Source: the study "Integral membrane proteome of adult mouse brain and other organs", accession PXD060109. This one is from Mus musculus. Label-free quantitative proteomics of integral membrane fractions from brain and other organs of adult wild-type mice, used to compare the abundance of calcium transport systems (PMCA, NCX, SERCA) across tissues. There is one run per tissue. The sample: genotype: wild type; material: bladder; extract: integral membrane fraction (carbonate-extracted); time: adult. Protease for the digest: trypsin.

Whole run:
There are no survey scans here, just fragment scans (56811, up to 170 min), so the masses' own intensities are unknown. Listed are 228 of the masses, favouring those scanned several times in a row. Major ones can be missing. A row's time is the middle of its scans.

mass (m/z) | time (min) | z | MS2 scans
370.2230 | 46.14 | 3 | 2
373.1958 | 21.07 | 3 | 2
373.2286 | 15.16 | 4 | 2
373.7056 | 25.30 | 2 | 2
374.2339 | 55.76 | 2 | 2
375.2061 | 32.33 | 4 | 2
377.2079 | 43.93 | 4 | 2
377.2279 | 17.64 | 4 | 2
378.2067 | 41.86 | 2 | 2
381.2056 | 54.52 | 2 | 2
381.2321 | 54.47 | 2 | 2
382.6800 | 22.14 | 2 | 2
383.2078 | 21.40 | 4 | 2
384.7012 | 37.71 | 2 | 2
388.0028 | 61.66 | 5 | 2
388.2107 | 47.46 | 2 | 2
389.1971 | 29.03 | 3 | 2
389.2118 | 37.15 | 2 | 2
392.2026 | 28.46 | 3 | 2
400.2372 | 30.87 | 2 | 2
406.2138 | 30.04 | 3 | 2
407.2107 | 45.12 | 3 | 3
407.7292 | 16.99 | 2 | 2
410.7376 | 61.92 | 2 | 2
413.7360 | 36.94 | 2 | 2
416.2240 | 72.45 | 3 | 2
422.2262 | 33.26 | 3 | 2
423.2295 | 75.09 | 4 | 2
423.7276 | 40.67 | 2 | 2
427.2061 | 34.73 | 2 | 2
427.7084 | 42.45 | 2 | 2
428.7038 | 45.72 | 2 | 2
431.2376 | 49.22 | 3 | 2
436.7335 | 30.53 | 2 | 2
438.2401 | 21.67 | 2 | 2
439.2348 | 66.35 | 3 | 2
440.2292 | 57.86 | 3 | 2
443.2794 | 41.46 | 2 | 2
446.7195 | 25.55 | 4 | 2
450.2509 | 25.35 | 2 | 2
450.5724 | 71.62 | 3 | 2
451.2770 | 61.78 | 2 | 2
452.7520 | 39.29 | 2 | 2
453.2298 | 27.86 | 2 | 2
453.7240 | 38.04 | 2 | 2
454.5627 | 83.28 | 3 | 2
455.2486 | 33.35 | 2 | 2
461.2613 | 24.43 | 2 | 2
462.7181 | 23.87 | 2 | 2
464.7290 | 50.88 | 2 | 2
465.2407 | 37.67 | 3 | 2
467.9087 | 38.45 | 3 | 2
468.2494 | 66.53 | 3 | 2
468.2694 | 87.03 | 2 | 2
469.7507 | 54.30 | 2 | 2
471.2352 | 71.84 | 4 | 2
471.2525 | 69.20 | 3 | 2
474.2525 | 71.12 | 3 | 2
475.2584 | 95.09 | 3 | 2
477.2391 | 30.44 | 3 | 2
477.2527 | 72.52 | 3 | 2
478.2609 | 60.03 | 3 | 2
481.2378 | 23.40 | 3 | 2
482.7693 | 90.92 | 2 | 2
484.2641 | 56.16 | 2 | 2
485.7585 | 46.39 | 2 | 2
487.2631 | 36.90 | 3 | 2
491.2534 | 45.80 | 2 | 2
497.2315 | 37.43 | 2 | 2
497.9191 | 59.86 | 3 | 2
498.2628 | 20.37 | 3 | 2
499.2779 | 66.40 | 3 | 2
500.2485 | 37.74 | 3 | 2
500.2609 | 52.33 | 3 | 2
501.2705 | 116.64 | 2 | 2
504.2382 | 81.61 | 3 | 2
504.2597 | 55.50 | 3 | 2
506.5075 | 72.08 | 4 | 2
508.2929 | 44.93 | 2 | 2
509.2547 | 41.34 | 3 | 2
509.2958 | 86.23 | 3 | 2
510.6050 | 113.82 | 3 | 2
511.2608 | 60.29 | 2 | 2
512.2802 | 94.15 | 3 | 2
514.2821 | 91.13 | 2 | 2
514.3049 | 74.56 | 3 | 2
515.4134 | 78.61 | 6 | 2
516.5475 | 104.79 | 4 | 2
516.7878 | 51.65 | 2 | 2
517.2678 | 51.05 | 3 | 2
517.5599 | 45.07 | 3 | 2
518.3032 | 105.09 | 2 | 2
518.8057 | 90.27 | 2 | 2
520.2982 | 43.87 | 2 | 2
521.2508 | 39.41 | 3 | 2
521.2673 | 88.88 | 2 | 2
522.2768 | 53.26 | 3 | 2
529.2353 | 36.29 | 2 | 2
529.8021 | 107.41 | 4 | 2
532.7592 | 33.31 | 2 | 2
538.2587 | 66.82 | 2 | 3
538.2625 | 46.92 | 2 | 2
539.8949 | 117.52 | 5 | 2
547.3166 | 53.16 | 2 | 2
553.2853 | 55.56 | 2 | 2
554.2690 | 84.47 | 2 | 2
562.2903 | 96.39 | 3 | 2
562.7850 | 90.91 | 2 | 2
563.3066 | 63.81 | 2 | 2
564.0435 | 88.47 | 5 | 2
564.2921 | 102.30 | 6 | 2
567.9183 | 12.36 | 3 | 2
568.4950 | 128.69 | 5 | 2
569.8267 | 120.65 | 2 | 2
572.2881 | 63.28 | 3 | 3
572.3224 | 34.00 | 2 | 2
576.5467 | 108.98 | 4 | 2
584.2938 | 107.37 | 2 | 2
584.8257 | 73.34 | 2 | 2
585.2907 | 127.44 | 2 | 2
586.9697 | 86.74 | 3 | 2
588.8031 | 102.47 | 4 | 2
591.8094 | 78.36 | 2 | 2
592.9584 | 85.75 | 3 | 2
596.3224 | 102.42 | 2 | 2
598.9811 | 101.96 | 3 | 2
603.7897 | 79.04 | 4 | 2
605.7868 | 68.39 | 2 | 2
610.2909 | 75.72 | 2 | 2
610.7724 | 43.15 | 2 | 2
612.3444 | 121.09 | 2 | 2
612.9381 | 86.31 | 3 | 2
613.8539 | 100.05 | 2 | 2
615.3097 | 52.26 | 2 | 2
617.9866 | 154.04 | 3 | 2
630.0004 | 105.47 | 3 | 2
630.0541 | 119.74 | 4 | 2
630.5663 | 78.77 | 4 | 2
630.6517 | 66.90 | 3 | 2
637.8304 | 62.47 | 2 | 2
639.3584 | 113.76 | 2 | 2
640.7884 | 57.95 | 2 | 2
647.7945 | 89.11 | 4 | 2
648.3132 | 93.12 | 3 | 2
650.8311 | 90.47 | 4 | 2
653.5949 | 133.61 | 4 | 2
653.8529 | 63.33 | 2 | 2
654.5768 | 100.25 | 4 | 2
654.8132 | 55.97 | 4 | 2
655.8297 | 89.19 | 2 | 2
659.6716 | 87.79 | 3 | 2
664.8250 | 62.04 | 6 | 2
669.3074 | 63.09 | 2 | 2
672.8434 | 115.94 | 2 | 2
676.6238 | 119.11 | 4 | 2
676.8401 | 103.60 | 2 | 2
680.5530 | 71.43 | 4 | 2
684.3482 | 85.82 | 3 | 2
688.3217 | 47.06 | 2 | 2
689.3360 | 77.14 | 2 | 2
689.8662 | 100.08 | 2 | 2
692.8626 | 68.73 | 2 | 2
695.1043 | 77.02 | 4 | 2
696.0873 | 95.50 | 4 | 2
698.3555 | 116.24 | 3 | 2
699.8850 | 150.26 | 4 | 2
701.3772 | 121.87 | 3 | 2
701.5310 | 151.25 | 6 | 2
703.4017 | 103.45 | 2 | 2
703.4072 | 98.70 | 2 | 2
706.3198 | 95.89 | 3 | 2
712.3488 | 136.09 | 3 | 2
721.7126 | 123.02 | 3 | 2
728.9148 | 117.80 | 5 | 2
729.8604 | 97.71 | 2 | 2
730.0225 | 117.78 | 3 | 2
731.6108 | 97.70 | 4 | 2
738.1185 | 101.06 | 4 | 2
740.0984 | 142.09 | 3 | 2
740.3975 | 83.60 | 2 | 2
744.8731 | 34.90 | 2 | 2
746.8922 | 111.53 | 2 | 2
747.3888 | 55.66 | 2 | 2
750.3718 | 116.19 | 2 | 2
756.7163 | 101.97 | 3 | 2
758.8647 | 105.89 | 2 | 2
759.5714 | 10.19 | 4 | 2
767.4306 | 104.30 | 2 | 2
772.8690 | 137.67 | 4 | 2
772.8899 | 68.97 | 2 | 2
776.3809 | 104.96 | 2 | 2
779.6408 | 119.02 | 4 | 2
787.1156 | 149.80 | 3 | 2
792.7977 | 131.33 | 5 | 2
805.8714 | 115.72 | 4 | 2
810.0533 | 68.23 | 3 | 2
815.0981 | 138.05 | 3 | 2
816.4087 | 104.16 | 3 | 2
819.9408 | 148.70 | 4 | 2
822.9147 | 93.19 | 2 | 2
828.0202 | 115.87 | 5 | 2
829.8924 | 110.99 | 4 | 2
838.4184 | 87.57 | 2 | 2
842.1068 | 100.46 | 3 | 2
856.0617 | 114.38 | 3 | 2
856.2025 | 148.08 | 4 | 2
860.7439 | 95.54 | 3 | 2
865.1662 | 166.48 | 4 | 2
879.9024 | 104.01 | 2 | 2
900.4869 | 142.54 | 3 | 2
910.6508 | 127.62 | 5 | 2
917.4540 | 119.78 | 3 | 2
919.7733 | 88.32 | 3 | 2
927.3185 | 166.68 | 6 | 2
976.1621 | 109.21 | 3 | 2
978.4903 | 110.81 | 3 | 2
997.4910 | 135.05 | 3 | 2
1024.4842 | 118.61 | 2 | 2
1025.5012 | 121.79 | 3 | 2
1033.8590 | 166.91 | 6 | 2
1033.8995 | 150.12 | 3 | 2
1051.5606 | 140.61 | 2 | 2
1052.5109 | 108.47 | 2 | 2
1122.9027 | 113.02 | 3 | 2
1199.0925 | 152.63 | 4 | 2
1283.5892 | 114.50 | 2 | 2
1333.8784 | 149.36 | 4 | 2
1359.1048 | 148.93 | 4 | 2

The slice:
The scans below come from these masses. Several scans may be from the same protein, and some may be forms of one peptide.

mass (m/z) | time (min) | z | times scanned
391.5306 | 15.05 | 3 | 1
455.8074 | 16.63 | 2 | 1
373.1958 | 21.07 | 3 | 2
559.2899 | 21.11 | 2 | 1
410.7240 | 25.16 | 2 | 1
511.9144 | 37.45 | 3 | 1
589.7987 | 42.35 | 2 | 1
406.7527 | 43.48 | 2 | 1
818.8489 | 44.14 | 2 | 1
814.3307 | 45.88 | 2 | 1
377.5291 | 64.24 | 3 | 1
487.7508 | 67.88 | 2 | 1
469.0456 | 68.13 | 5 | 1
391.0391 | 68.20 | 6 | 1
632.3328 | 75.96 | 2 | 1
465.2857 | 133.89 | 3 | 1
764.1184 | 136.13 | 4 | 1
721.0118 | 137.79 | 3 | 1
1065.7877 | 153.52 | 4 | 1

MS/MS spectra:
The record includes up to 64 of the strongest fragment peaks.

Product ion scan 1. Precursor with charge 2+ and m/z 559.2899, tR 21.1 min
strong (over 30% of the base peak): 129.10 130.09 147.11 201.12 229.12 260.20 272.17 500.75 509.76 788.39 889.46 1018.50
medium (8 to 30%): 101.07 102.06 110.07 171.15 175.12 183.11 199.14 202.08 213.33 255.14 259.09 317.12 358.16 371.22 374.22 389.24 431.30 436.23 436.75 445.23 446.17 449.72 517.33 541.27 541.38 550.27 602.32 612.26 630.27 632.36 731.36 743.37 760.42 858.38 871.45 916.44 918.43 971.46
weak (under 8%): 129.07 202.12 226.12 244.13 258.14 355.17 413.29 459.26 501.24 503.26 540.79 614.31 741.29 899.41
Fragment matches:
  147.11 y1+
  260.20 y2+
  389.24 y3+
  517.33 y4+
  632.36 y5+
  760.42 y6+
  889.46 y7+
  445.23 y7++
  1018.50 y8+
  509.76 y8++
  229.12 b2+
  358.16 b3+
  858.38 b7+
  971.46 b8+
  129.10 y1-H2O+
  130.09 y1-NH3+
  871.45 y7-H2O+
  436.23 y7-H2O++
  500.75 y8-H2O++
  501.24 y8-NH3++
  201.12 a2+
  244.13 internal DK
  258.14 internal KE
  259.09 internal EE
  101.07 Imm-Q
  102.06 Imm-E
  202.12 a2+ M+1
Proposed peptides:
1. VEEQDKEIK | almost certain
From: Collagen alpha-1(XIV) chain (Col14a1, Q80X19)
Probable second peptide in the scan: NSQGEEVAQR, charge 2, m/z 559.26; its peaks: y1+ 175.12, b2+ 202.08, y3+ 374.22, y5+ 602.32, y6+ 731.36, y7+ 788.39

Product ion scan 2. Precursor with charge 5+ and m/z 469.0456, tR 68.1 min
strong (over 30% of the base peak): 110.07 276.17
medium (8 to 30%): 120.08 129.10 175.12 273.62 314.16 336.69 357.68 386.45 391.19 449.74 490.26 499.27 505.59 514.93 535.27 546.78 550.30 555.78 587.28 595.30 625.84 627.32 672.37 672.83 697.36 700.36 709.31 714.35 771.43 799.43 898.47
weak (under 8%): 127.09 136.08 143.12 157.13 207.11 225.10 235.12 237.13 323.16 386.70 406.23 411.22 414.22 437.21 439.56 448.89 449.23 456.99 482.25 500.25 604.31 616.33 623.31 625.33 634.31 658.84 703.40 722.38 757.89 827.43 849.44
Fragment matches:
  175.12 y1+
  276.17 y2+
  391.19 y3+
  490.26 y4+
  627.32 y5+
  314.16 y5++
  714.35 y6+
  357.68 y6++
  827.43 y7+
  414.22 y7++
  898.47 y8+
  449.74 y8++
  499.27 y9++
  616.33 y11++
  411.22 y11+++
  514.93 y14+++
  500.25 b4+
  587.28 b5+
  700.36 b6+
  799.43 b7+
  555.78 b10++
  604.31 b11++
  672.83 b12++
  448.89 b12+++
  757.89 b14++
  505.59 b14+++
  546.78 b10-H2O++
  595.30 b11-H2O++
  849.44 b16-NH3++
  672.37 a6+
  771.43 a7+
  225.10 internal HS
  235.12 internal PH
  237.13 internal VH
  110.07 Imm-H
  449.23 b12+++ M+1
Proposed peptides:
1. LDRDSLVHSSPHVALSHVDTR | almost certain
From: Prostaglandin F2 receptor negative regulator (Ptgfrn, Q9WV91)

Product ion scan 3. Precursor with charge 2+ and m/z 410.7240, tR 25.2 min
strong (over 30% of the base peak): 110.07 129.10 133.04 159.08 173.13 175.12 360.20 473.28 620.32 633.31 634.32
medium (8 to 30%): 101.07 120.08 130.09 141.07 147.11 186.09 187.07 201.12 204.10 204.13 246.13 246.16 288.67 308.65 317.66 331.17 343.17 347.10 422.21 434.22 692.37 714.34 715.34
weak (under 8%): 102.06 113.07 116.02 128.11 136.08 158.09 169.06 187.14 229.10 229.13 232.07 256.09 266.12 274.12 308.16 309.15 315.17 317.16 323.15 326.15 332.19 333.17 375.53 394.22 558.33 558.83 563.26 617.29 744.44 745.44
Fragment matches:
  147.11 y1+
  204.13 y2+
  333.17 y3+
  434.22 y4+
  620.32 y6+
  360.20 y7++
  201.12 b2+
  129.10 y1-H2O+
  130.09 y1-NH3+
  315.17 y3-H2O+
  173.13 a2+
  102.06 Imm-E
Proposed peptides:
1. TVSVTEGK | almost certain
From: Prostaglandin F2 receptor negative regulator (Ptgfrn, Q9WV91)

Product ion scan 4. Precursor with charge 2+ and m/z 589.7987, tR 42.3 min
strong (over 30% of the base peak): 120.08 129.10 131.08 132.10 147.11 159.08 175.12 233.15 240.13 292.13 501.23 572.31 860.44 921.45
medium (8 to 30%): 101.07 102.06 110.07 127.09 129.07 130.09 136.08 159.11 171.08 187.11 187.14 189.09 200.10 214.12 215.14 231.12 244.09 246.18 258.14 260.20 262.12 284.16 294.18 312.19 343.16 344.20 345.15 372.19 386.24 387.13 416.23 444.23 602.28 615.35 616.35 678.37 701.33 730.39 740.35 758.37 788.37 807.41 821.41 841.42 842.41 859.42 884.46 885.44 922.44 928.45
Fragment matches:
  132.10 y1+
  233.15 y2+
  678.37 y6+
  807.41 y7+
  921.45 y8+
  159.08 b2+
  258.14 b3+
  372.19 b4+
  501.23 b5+
  758.37 b7+
  859.42 b8+
  215.14 y2-H2O+
  240.13 b3-H2O+
  740.35 b7-H2O+
  928.45 b9-H2O+
  131.08 a2+
  343.16 internal VNE
  102.06 Imm-E
Proposed peptides:
1. ASVNEKETSTL | almost certain
From: Chemerin-like receptor 1 (Cmklr1, P97468)

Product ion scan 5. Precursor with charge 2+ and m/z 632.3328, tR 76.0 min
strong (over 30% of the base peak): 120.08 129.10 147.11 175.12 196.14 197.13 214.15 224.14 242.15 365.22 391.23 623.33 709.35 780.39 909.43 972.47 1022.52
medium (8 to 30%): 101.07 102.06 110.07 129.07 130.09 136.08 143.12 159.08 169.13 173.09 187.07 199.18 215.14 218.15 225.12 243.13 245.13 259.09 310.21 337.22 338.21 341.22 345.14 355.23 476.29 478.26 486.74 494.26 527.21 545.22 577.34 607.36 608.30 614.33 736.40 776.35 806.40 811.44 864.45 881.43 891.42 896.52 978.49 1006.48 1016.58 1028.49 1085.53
Fragment matches:
  147.11 y1+
  218.15 y2+
  365.22 y3+
  494.26 y4+
  608.30 y5+
  709.35 y6+
  780.39 y7+
  909.43 y8+
  1022.52 y9+
  242.15 b2+
  355.23 b3+
  129.10 y1-H2O+
  130.09 y1-NH3+
  891.42 y8-H2O+
  224.14 b2-H2O+
  225.12 b2-NH3+
  337.22 b3-H2O+
  338.21 b3-NH3+
  881.43 b8-H2O+
  1028.49 b9-H2O+
  101.07 a1+
  214.15 a2+
  623.33 precursor-H2O++
  173.09 internal AT
  215.14 internal IE-CO
  243.13 internal IE
  345.14 internal TNE
  102.06 Imm-E
  120.08 Imm-F
Proposed peptides:
1. QLIEATNEFAK | almost certain
From: Coiled-coil domain-containing protein 90B, mitochondrial (Ccdc90b, Q8C3X2)

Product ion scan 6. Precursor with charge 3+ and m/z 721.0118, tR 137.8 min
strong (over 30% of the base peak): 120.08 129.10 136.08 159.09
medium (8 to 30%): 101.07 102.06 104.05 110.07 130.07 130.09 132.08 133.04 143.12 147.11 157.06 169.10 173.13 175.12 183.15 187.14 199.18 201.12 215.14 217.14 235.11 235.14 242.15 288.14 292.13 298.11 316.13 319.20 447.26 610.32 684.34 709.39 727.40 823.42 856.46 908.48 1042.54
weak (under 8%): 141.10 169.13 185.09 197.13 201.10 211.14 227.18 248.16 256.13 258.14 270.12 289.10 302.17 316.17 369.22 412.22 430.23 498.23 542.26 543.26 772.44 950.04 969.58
Fragment matches:
  147.11 y1+
  248.16 y2+
  319.20 y3+
  447.26 y4+
  610.32 y5+
  709.39 y6+
  856.46 y7+
  1042.54 y8+
  316.13 b2+
  684.34 b6+
  129.10 y1-H2O+
  130.09 y1-NH3+
  302.17 y3-NH3+
  430.23 y4-NH3+
  298.11 b2-H2O+
  498.23 b4-H2O+
  102.06 a1+
  288.14 a2+
  141.10 internal PA-CO
  169.10 internal PA
  173.13 internal IS-CO
  185.09 internal SP
  201.12 internal IS
  256.13 internal SPA
  289.10 internal C[Carbamidomethyl]Q
  292.13 internal YQ
  316.17 internal PAF
  101.07 Imm-Q
  120.08 Imm-F
  133.04 Imm-C(cam)
  136.08 Imm-Y
  159.09 Imm-W
Proposed peptides:
1. EWISPAFC[Carbamidomethyl]QWFVYQATK | almost certain
From: Mast cell carboxypeptidase A (Cpa3, P15089)

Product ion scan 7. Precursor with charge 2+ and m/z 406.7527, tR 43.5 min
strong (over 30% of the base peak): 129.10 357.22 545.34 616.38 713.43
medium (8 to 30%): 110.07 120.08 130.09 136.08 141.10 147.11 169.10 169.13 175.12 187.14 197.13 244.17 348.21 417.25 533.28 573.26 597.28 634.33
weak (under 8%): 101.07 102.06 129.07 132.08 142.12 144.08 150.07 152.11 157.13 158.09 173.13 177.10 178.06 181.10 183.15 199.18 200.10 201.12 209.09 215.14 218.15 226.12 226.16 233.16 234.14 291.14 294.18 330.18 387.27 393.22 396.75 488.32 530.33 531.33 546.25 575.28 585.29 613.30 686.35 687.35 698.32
Fragment matches:
  175.12 y1+
  387.27 y3+
  488.32 y4+
  545.34 y5+
  616.38 y6+
  713.43 y7+
  357.22 y7++
  197.13 b2+
  158.09 y1-NH3+
  348.21 y7-H2O++
  169.13 a2+
  101.07 internal AG-CO
  129.07 internal AG
  141.10 internal PA-CO
  169.10 internal PA
  187.14 internal TL-CO
  215.14 internal TL
  226.12 internal PAG
Proposed peptides:
1. VPAGTLVR | almost certain
From: Prostaglandin F2 receptor negative regulator (Ptgfrn, Q9WV91)

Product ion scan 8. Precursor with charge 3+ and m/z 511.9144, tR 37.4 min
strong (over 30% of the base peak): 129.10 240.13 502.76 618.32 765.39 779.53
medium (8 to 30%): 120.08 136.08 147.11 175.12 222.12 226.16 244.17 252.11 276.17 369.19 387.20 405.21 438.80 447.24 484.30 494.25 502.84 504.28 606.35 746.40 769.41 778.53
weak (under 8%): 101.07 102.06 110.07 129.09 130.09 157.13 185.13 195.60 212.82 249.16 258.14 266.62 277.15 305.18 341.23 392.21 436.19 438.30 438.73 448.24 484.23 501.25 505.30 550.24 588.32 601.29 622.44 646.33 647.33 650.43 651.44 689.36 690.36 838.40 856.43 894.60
Fragment matches:
  147.11 y1+
  305.18 y3+
  392.21 y4+
  505.30 y5+
  606.35 y6+
  769.41 y7+
  252.11 b2+
  436.19 b4+
  550.24 b5+
  129.10 y1-H2O+
  130.09 y1-NH3+
  266.62 b5-H2O++
  101.07 Imm-Q
  110.07 Imm-H
  136.08 Imm-Y
Proposed peptides:
1. HNPSNQSYTLSGTK | highly likely
From: Glutaryl-CoA dehydrogenase, mitochondrial (Gcdh, Q60759)

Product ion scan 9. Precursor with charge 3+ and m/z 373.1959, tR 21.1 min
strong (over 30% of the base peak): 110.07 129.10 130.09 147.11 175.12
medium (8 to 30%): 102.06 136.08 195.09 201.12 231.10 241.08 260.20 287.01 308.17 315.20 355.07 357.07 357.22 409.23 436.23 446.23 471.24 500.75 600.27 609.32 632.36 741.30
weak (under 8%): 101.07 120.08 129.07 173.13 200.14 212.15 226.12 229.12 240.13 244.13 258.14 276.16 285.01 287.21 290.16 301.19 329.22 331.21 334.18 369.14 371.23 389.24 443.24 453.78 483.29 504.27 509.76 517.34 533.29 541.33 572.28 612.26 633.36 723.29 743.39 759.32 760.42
Same neutral mass as scan 1, in a different charge state and at about the same time. Recurring here: scan 1's b2+, y1+, y2+, y3+, y4+, y5+, y6+ and y8++.
Fragment matches:
  147.11 y1+
  260.20 y2+
  389.24 y3+
  517.34 y4+
  632.36 y5+
  760.42 y6+
  509.76 y8++
  229.12 b2+
  129.10 y1-H2O+
  130.09 y1-NH3+
  371.23 y3-H2O+
  308.17 y5-NH3++
  743.39 y6-NH3+
  436.23 y7-H2O++
  500.75 y8-H2O++
  201.12 a2+
  101.07 Imm-Q
  102.06 Imm-E
Proposed peptides:
1. VEEQDKEIK | almost certain
From: Collagen alpha-1(XIV) chain (Col14a1, Q80X19)

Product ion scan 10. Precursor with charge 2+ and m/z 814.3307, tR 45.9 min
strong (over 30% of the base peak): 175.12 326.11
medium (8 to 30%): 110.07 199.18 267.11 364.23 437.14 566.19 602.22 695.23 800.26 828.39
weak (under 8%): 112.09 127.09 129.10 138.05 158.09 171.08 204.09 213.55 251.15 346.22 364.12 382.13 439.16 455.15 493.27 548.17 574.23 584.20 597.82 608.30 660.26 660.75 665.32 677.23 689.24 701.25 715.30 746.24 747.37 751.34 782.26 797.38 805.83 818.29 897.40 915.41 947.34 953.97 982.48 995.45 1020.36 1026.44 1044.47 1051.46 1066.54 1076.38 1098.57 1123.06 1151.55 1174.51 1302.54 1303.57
Fragment matches:
  175.12 y1+
  326.11 y2+
  455.15 y3+
  584.20 y4+
  800.26 y6+
  1020.36 y8+
  701.25 y11++
  364.23 b3+
  493.27 b4+
  608.30 b5+
  665.32 b6+
  828.39 b7+
  915.41 b8+
  1044.47 b9+
  1302.54 b11+
  158.09 y1-NH3+
  437.14 y3-H2O+
  566.19 y4-H2O+
  695.23 y5-H2O+
  782.26 y6-H2O+
  346.22 b3-H2O+
  897.40 b8-H2O+
  1026.44 b9-H2O+
  199.18 a2+
  251.15 internal IH
  267.11 internal HE
  364.12 internal HED-H2O
  382.13 internal HED
  439.16 internal HEDG
  110.07 Imm-H
  112.09 Imm-R-NH3
Proposed peptides:
1. IIHEDGYSEEEC[Trioxidation]R | highly likely
From: Guanine nucleotide-binding protein G(i) subunit alpha-2 (Gnai2, P08752)

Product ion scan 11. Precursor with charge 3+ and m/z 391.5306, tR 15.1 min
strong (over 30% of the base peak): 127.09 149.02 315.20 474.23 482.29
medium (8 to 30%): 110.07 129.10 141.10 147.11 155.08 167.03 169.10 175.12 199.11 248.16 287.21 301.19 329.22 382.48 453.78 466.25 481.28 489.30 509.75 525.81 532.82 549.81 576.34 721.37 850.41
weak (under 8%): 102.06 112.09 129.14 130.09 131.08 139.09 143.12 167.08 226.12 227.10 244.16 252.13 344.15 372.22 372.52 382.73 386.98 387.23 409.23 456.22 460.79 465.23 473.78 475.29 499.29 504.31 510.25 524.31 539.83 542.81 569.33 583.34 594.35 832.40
Fragment matches:
  147.11 y1+
  248.16 y2+
  721.37 y6+
  850.41 y7+
  474.23 y8++
  509.75 y9++
  372.52 y10+++
  155.08 b2+
  226.12 b3+
  129.10 y1-H2O+
  130.09 y1-NH3+
  832.40 y7-H2O+
  465.23 y8-H2O++
  127.09 a2+
  102.06 Imm-E
Proposed peptides:
1. GPAPESEKETK | almost certain
From: Mast cell carboxypeptidase A (Cpa3, P15089)

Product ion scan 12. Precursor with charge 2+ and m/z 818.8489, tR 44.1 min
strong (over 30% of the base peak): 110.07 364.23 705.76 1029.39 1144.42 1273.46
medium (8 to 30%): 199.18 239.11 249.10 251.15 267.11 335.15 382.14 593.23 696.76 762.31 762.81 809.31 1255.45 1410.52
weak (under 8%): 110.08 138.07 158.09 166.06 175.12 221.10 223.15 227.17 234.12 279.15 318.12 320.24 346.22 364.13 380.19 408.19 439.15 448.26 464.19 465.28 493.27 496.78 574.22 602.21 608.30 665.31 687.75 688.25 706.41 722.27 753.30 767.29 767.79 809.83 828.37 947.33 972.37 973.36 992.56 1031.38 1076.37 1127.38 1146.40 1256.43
Relative to scan 10, this peptide measures about 9.04 Da heavier. Recurring here: scan 10's b3+, b4+, b5+ and y1+. Moved by the same mass: scan 10's y2+ to 335.15, y3+ to 464.19, y4+ to 593.23, y6+ to 809.31, y8+ to 1029.39.
Fragment matches:
  175.12 y1+
  335.15 y2+
  464.19 y3+
  593.23 y4+
  722.27 y5+
  809.31 y6+
  972.37 y7+
  1029.39 y8+
  1144.42 y9+
  1273.46 y10+
  1410.52 y11+
  705.76 y11++
  762.31 y12++
  227.17 b2+
  364.23 b3+
  493.27 b4+
  608.30 b5+
  158.09 y1-NH3+
  318.12 y2-NH3+
  1255.45 y10-H2O+
  1256.43 y10-NH3+
  696.76 y11-H2O++
  753.30 y12-H2O++
  346.22 b3-H2O+
  199.18 a2+
  465.28 a4+
  223.15 internal IH-CO
  239.11 internal HE-CO
  249.10 internal HE-H2O
  251.15 internal IH
  267.11 internal HE
  364.13 internal HED-H2O
  382.14 internal HED
  110.07 Imm-H
  762.81 y12++ M+1
Proposed peptides:
1. IIHEDGYSEEEC[Carbamidomethyl]R | almost certain
From: Guanine nucleotide-binding protein G(i) subunit alpha-2 (Gnai2, P08752)

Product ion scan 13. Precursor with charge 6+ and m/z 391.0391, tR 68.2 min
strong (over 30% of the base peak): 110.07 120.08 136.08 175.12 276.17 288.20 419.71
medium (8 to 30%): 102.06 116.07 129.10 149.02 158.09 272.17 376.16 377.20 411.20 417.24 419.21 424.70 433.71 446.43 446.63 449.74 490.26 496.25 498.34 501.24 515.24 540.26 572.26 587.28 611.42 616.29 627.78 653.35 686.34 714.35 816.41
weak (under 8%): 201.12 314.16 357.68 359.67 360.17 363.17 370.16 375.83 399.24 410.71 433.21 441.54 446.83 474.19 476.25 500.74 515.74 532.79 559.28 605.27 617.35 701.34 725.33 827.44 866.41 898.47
Same neutral mass as scan 2, in a different charge state and at about the same time. The peaks in common include that scan's y2+, y4+, y5++, y6+, y6++, y7+, y8+ and y8++.
Fragment matches:
  175.12 y1+
  276.17 y2+
  490.26 y4+
  314.16 y5++
  714.35 y6+
  357.68 y6++
  827.44 y7+
  898.47 y8+
  449.74 y8++
  587.28 b5+
  158.09 y1-NH3+
  201.12 a2+
  559.28 a5+
  411.20 internal VHSS
  474.19 internal DRDS
  110.07 Imm-H
Proposed peptides:
1. LDRDSLVHSSPHVALSHVDTR | highly likely
From: Prostaglandin F2 receptor negative regulator (Ptgfrn, Q9WV91)

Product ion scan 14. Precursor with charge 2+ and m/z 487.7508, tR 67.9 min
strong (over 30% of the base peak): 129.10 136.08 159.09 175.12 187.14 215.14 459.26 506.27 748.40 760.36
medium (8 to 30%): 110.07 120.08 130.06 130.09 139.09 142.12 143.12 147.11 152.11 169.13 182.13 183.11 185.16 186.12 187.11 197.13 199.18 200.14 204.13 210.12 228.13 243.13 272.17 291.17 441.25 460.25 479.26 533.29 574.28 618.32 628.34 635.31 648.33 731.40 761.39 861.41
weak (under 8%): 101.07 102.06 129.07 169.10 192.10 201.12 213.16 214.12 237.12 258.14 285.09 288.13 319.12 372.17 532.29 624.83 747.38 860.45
Fragment matches:
  147.11 y1+
  204.13 y2+
  291.17 y3+
  459.26 y5+
  574.28 y6+
  760.36 y7+
  861.41 y8+
  215.14 b2+
  129.10 y1-H2O+
  130.09 y1-NH3+
  186.12 y2-H2O+
  187.11 y2-NH3+
  441.25 y5-H2O+
  372.17 y7-NH3++
  197.13 b2-H2O+
  187.14 a2+
  159.09 Imm-W
Proposed peptides:
1. LTWDPASGK | almost certain
From: Collagen alpha-1(XIV) chain (Col14a1, Q80X19)

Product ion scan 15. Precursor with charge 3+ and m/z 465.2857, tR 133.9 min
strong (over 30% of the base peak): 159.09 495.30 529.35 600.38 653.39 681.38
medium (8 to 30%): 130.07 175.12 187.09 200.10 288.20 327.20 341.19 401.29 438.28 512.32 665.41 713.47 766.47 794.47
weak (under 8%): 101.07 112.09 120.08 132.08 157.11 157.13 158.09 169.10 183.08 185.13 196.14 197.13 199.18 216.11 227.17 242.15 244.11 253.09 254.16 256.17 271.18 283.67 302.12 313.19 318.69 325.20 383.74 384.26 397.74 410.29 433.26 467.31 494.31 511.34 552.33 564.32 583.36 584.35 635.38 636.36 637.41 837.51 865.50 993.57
Fragment matches:
  175.12 y1+
  288.20 y2+
  401.29 y3+
  529.35 y4+
  600.38 y5+
  713.47 y6+
  254.16 b2+
  325.20 b3+
  438.28 b4+
  495.30 b5+
  681.38 b6+
  341.19 b6++
  794.47 b7+
  397.74 b7++
  865.50 b8+
  433.26 b8++
  993.57 b9+
  157.11 y1-H2O+
  158.09 y1-NH3+
  271.18 y2-NH3+
  384.26 y3-NH3+
  511.34 y4-H2O+
  512.32 y4-NH3+
  583.36 y5-NH3+
  410.29 a4+
  467.31 a5+
  653.39 a6+
  766.47 a7+
  837.51 a8+
  157.13 internal AL-CO
  169.10 internal PA
  185.13 internal AL
  199.18 internal LL-CO
  200.10 internal AQ
  216.11 internal GW-CO
  227.17 internal LL
  242.15 internal QL
  244.11 internal GW
  313.19 internal LAQ
  101.07 Imm-Q
  112.09 Imm-R-NH3
  159.09 Imm-W
Proposed peptides:
1. RPALGWLAQLLR | almost certain
From: Zinc finger protein-like 1 (Zfpl1, Q9DB43)

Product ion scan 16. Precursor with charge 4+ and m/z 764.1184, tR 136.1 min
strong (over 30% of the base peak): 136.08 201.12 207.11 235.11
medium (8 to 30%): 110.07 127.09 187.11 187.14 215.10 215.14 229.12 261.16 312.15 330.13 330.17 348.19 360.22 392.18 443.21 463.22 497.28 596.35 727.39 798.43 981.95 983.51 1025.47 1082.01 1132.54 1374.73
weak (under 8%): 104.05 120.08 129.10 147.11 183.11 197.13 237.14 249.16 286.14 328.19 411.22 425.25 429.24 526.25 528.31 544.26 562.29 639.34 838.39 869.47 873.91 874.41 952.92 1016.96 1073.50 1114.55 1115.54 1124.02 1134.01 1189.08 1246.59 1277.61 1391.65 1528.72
Fragment matches:
  147.11 y1+
  261.16 y2+
  360.22 y3+
  497.28 y4+
  596.35 y5+
  727.39 y6+
  798.43 y7+
  869.47 y8+
  983.51 y9+
  1114.55 y10+
  1277.61 y11+
  1391.65 y12+
  1528.72 y13+
  838.39 y14++
  873.91 y15++
  981.95 y17++
  1025.47 y18++
  1082.01 y19++
  1132.54 y20++
  1189.08 y21++
  1246.59 y22++
  235.11 b2+
  348.19 b3+
  463.22 b4+
  562.29 b5+
  129.10 y1-H2O+
  1016.96 y18-NH3++
  1073.50 y19-NH3++
  1124.02 y20-NH3++
  207.11 a2+
  183.11 internal LS-H2O
  187.11 internal DV-CO
  187.14 internal IT-CO
  197.13 internal IT-H2O
  201.12 internal LS
  215.10 internal DV
  215.14 internal IT
  229.12 internal LD
  237.14 internal VH
  312.15 internal DIT-H2O
  328.19 internal LDV
  330.13 internal DVD
  330.17 internal DIT
  392.18 internal YLD
  429.24 internal VDIT
  443.21 internal LDVD
  104.05 Imm-M
  110.07 Imm-H
  120.08 Imm-F
  136.08 Imm-Y
  874.41 y15++ M+1
Proposed peptides:
1. AYLDVDITLSSEAFHNYMNAAMVHVNK | almost certain
From: Reticulon-3 (Rtn3, Q9ES97)

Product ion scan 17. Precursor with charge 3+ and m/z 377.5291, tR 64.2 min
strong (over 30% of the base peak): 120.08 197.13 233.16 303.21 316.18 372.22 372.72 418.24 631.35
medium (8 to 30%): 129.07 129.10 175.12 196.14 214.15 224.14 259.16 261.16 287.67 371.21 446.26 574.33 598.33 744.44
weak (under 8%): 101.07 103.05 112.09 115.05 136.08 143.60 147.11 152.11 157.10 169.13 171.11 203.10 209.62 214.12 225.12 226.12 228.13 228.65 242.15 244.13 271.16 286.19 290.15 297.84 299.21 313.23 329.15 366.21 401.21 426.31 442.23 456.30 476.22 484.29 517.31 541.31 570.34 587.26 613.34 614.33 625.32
Fragment matches:
  147.11 y1+
  625.32 y5+
  129.10 y1-H2O+
  442.23 y7-NH3++
  203.10 a2+
  120.08 Imm-F
  136.08 Imm-Y
Proposed peptides:
1. TEFKLDSYK | highly likely
From: Collagen alpha-1(XIV) chain (Col14a1, Q80X19)
Probable second peptide in the scan: QIFLGGVDKR, charge 3, m/z 378.22; its peaks: y1+ 175.12, b2+ 242.15, y2+ 303.21, y3+ 418.24, y4+ 517.31, y5+ 574.33, y6+ 631.35, y7+ 744.44

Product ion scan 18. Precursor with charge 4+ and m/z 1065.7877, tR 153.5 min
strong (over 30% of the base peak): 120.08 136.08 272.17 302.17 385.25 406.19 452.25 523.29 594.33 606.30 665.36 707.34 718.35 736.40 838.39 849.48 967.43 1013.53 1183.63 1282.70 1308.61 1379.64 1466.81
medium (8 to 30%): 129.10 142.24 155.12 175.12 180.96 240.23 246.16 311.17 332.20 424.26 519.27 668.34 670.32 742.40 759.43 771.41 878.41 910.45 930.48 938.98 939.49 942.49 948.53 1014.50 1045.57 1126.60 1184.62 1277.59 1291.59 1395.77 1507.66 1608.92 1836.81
Fragment matches:
  175.12 y1+
  246.16 y2+
  406.19 y3+
  519.27 y4+
  606.30 y5+
  707.34 y6+
  838.39 y7+
  967.43 y8+
  1308.61 y11+
  1379.64 y12+
  332.20 b3+
  1291.59 y11-NH3+
  302.17 internal TSL
  120.08 Imm-F
Proposed peptides:
1. IFASQASGFSDALTGLVQTLFLGVTDLQANQVEMTSLC[Carbamidomethyl]AR | highly likely
From: Collagen alpha-1(XIV) chain (Col14a1, Q80X19)

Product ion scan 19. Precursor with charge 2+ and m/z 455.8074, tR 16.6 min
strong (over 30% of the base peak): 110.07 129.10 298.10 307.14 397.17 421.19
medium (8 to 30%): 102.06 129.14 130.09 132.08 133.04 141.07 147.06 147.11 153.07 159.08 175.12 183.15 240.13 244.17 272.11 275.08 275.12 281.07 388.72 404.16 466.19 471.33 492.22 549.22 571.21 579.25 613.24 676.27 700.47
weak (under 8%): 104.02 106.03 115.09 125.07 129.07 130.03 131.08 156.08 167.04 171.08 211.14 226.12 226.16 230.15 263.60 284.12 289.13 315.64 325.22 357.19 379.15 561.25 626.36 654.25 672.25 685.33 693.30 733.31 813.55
Fragment matches:
  147.11 y1+
  471.33 y4+
  700.47 y6+
  813.55 y7+
  211.14 b2+
  129.10 y1-H2O+
  130.09 y1-NH3+
  183.15 a2+
Proposed peptides:
1. PLTKPVKK | more likely than not
From: Cell cycle exit and neuronal differentiation protein 1 (Cend1, Q9JKC6), if the peptide is right

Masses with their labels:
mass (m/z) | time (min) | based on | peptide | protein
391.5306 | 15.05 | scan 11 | GPAPESEKETK | Cpa3
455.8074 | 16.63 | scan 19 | PLTKPVKK (uncertain) | Cend1, if the peptide is right
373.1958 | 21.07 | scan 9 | VEEQDKEIK | Col14a1
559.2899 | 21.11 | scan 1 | VEEQDKEIK | Col14a1
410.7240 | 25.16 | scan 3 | TVSVTEGK | Ptgfrn
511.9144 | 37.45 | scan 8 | HNPSNQSYTLSGTK | Gcdh
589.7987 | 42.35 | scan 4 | ASVNEKETSTL | Cmklr1
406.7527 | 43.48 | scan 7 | VPAGTLVR | Ptgfrn
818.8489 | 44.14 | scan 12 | IIHEDGYSEEEC[Carbamidomethyl]R | Gnai2
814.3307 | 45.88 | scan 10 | IIHEDGYSEEEC[Trioxidation]R | Gnai2
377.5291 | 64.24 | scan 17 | TEFKLDSYK | Col14a1
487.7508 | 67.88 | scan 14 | LTWDPASGK | Col14a1
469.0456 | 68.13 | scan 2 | LDRDSLVHSSPHVALSHVDTR | Ptgfrn
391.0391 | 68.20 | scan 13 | LDRDSLVHSSPHVALSHVDTR | Ptgfrn
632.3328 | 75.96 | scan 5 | QLIEATNEFAK | Ccdc90b
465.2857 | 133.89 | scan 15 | RPALGWLAQLLR | Zfpl1
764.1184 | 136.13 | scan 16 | AYLDVDITLSSEAFHNYMNAAMVHVNK | Rtn3
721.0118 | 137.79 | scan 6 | EWISPAFC[Carbamidomethyl]QWFVYQATK | Cpa3
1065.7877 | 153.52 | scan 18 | IFASQASGFSDALTGLVQTLFLGVTDLQANQVEMTSLC[Carbamidomethyl]AR | Col14a1

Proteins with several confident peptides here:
- Scans 1, 9, 14, 17 and 18: 4 peptides of Collagen alpha-1(XIV) chain (Col14a1, Q80X19). These scans cover residues 339-347, 554-562, 900-939 and 1084-1092 of its 1797 residues.
- Scans 2, 3, 7 and 13: 3 peptides of Prostaglandin F2 receptor negative regulator (Ptgfrn, Q9WV91). These scans cover residues 26-33, 286-293 and 334-354 of its 879 residues.
- Scans 6 and 11: 2 peptides of Mast cell carboxypeptidase A (Cpa3, P15089). These scans cover residues 179-195 and 274-284 of its 417 residues.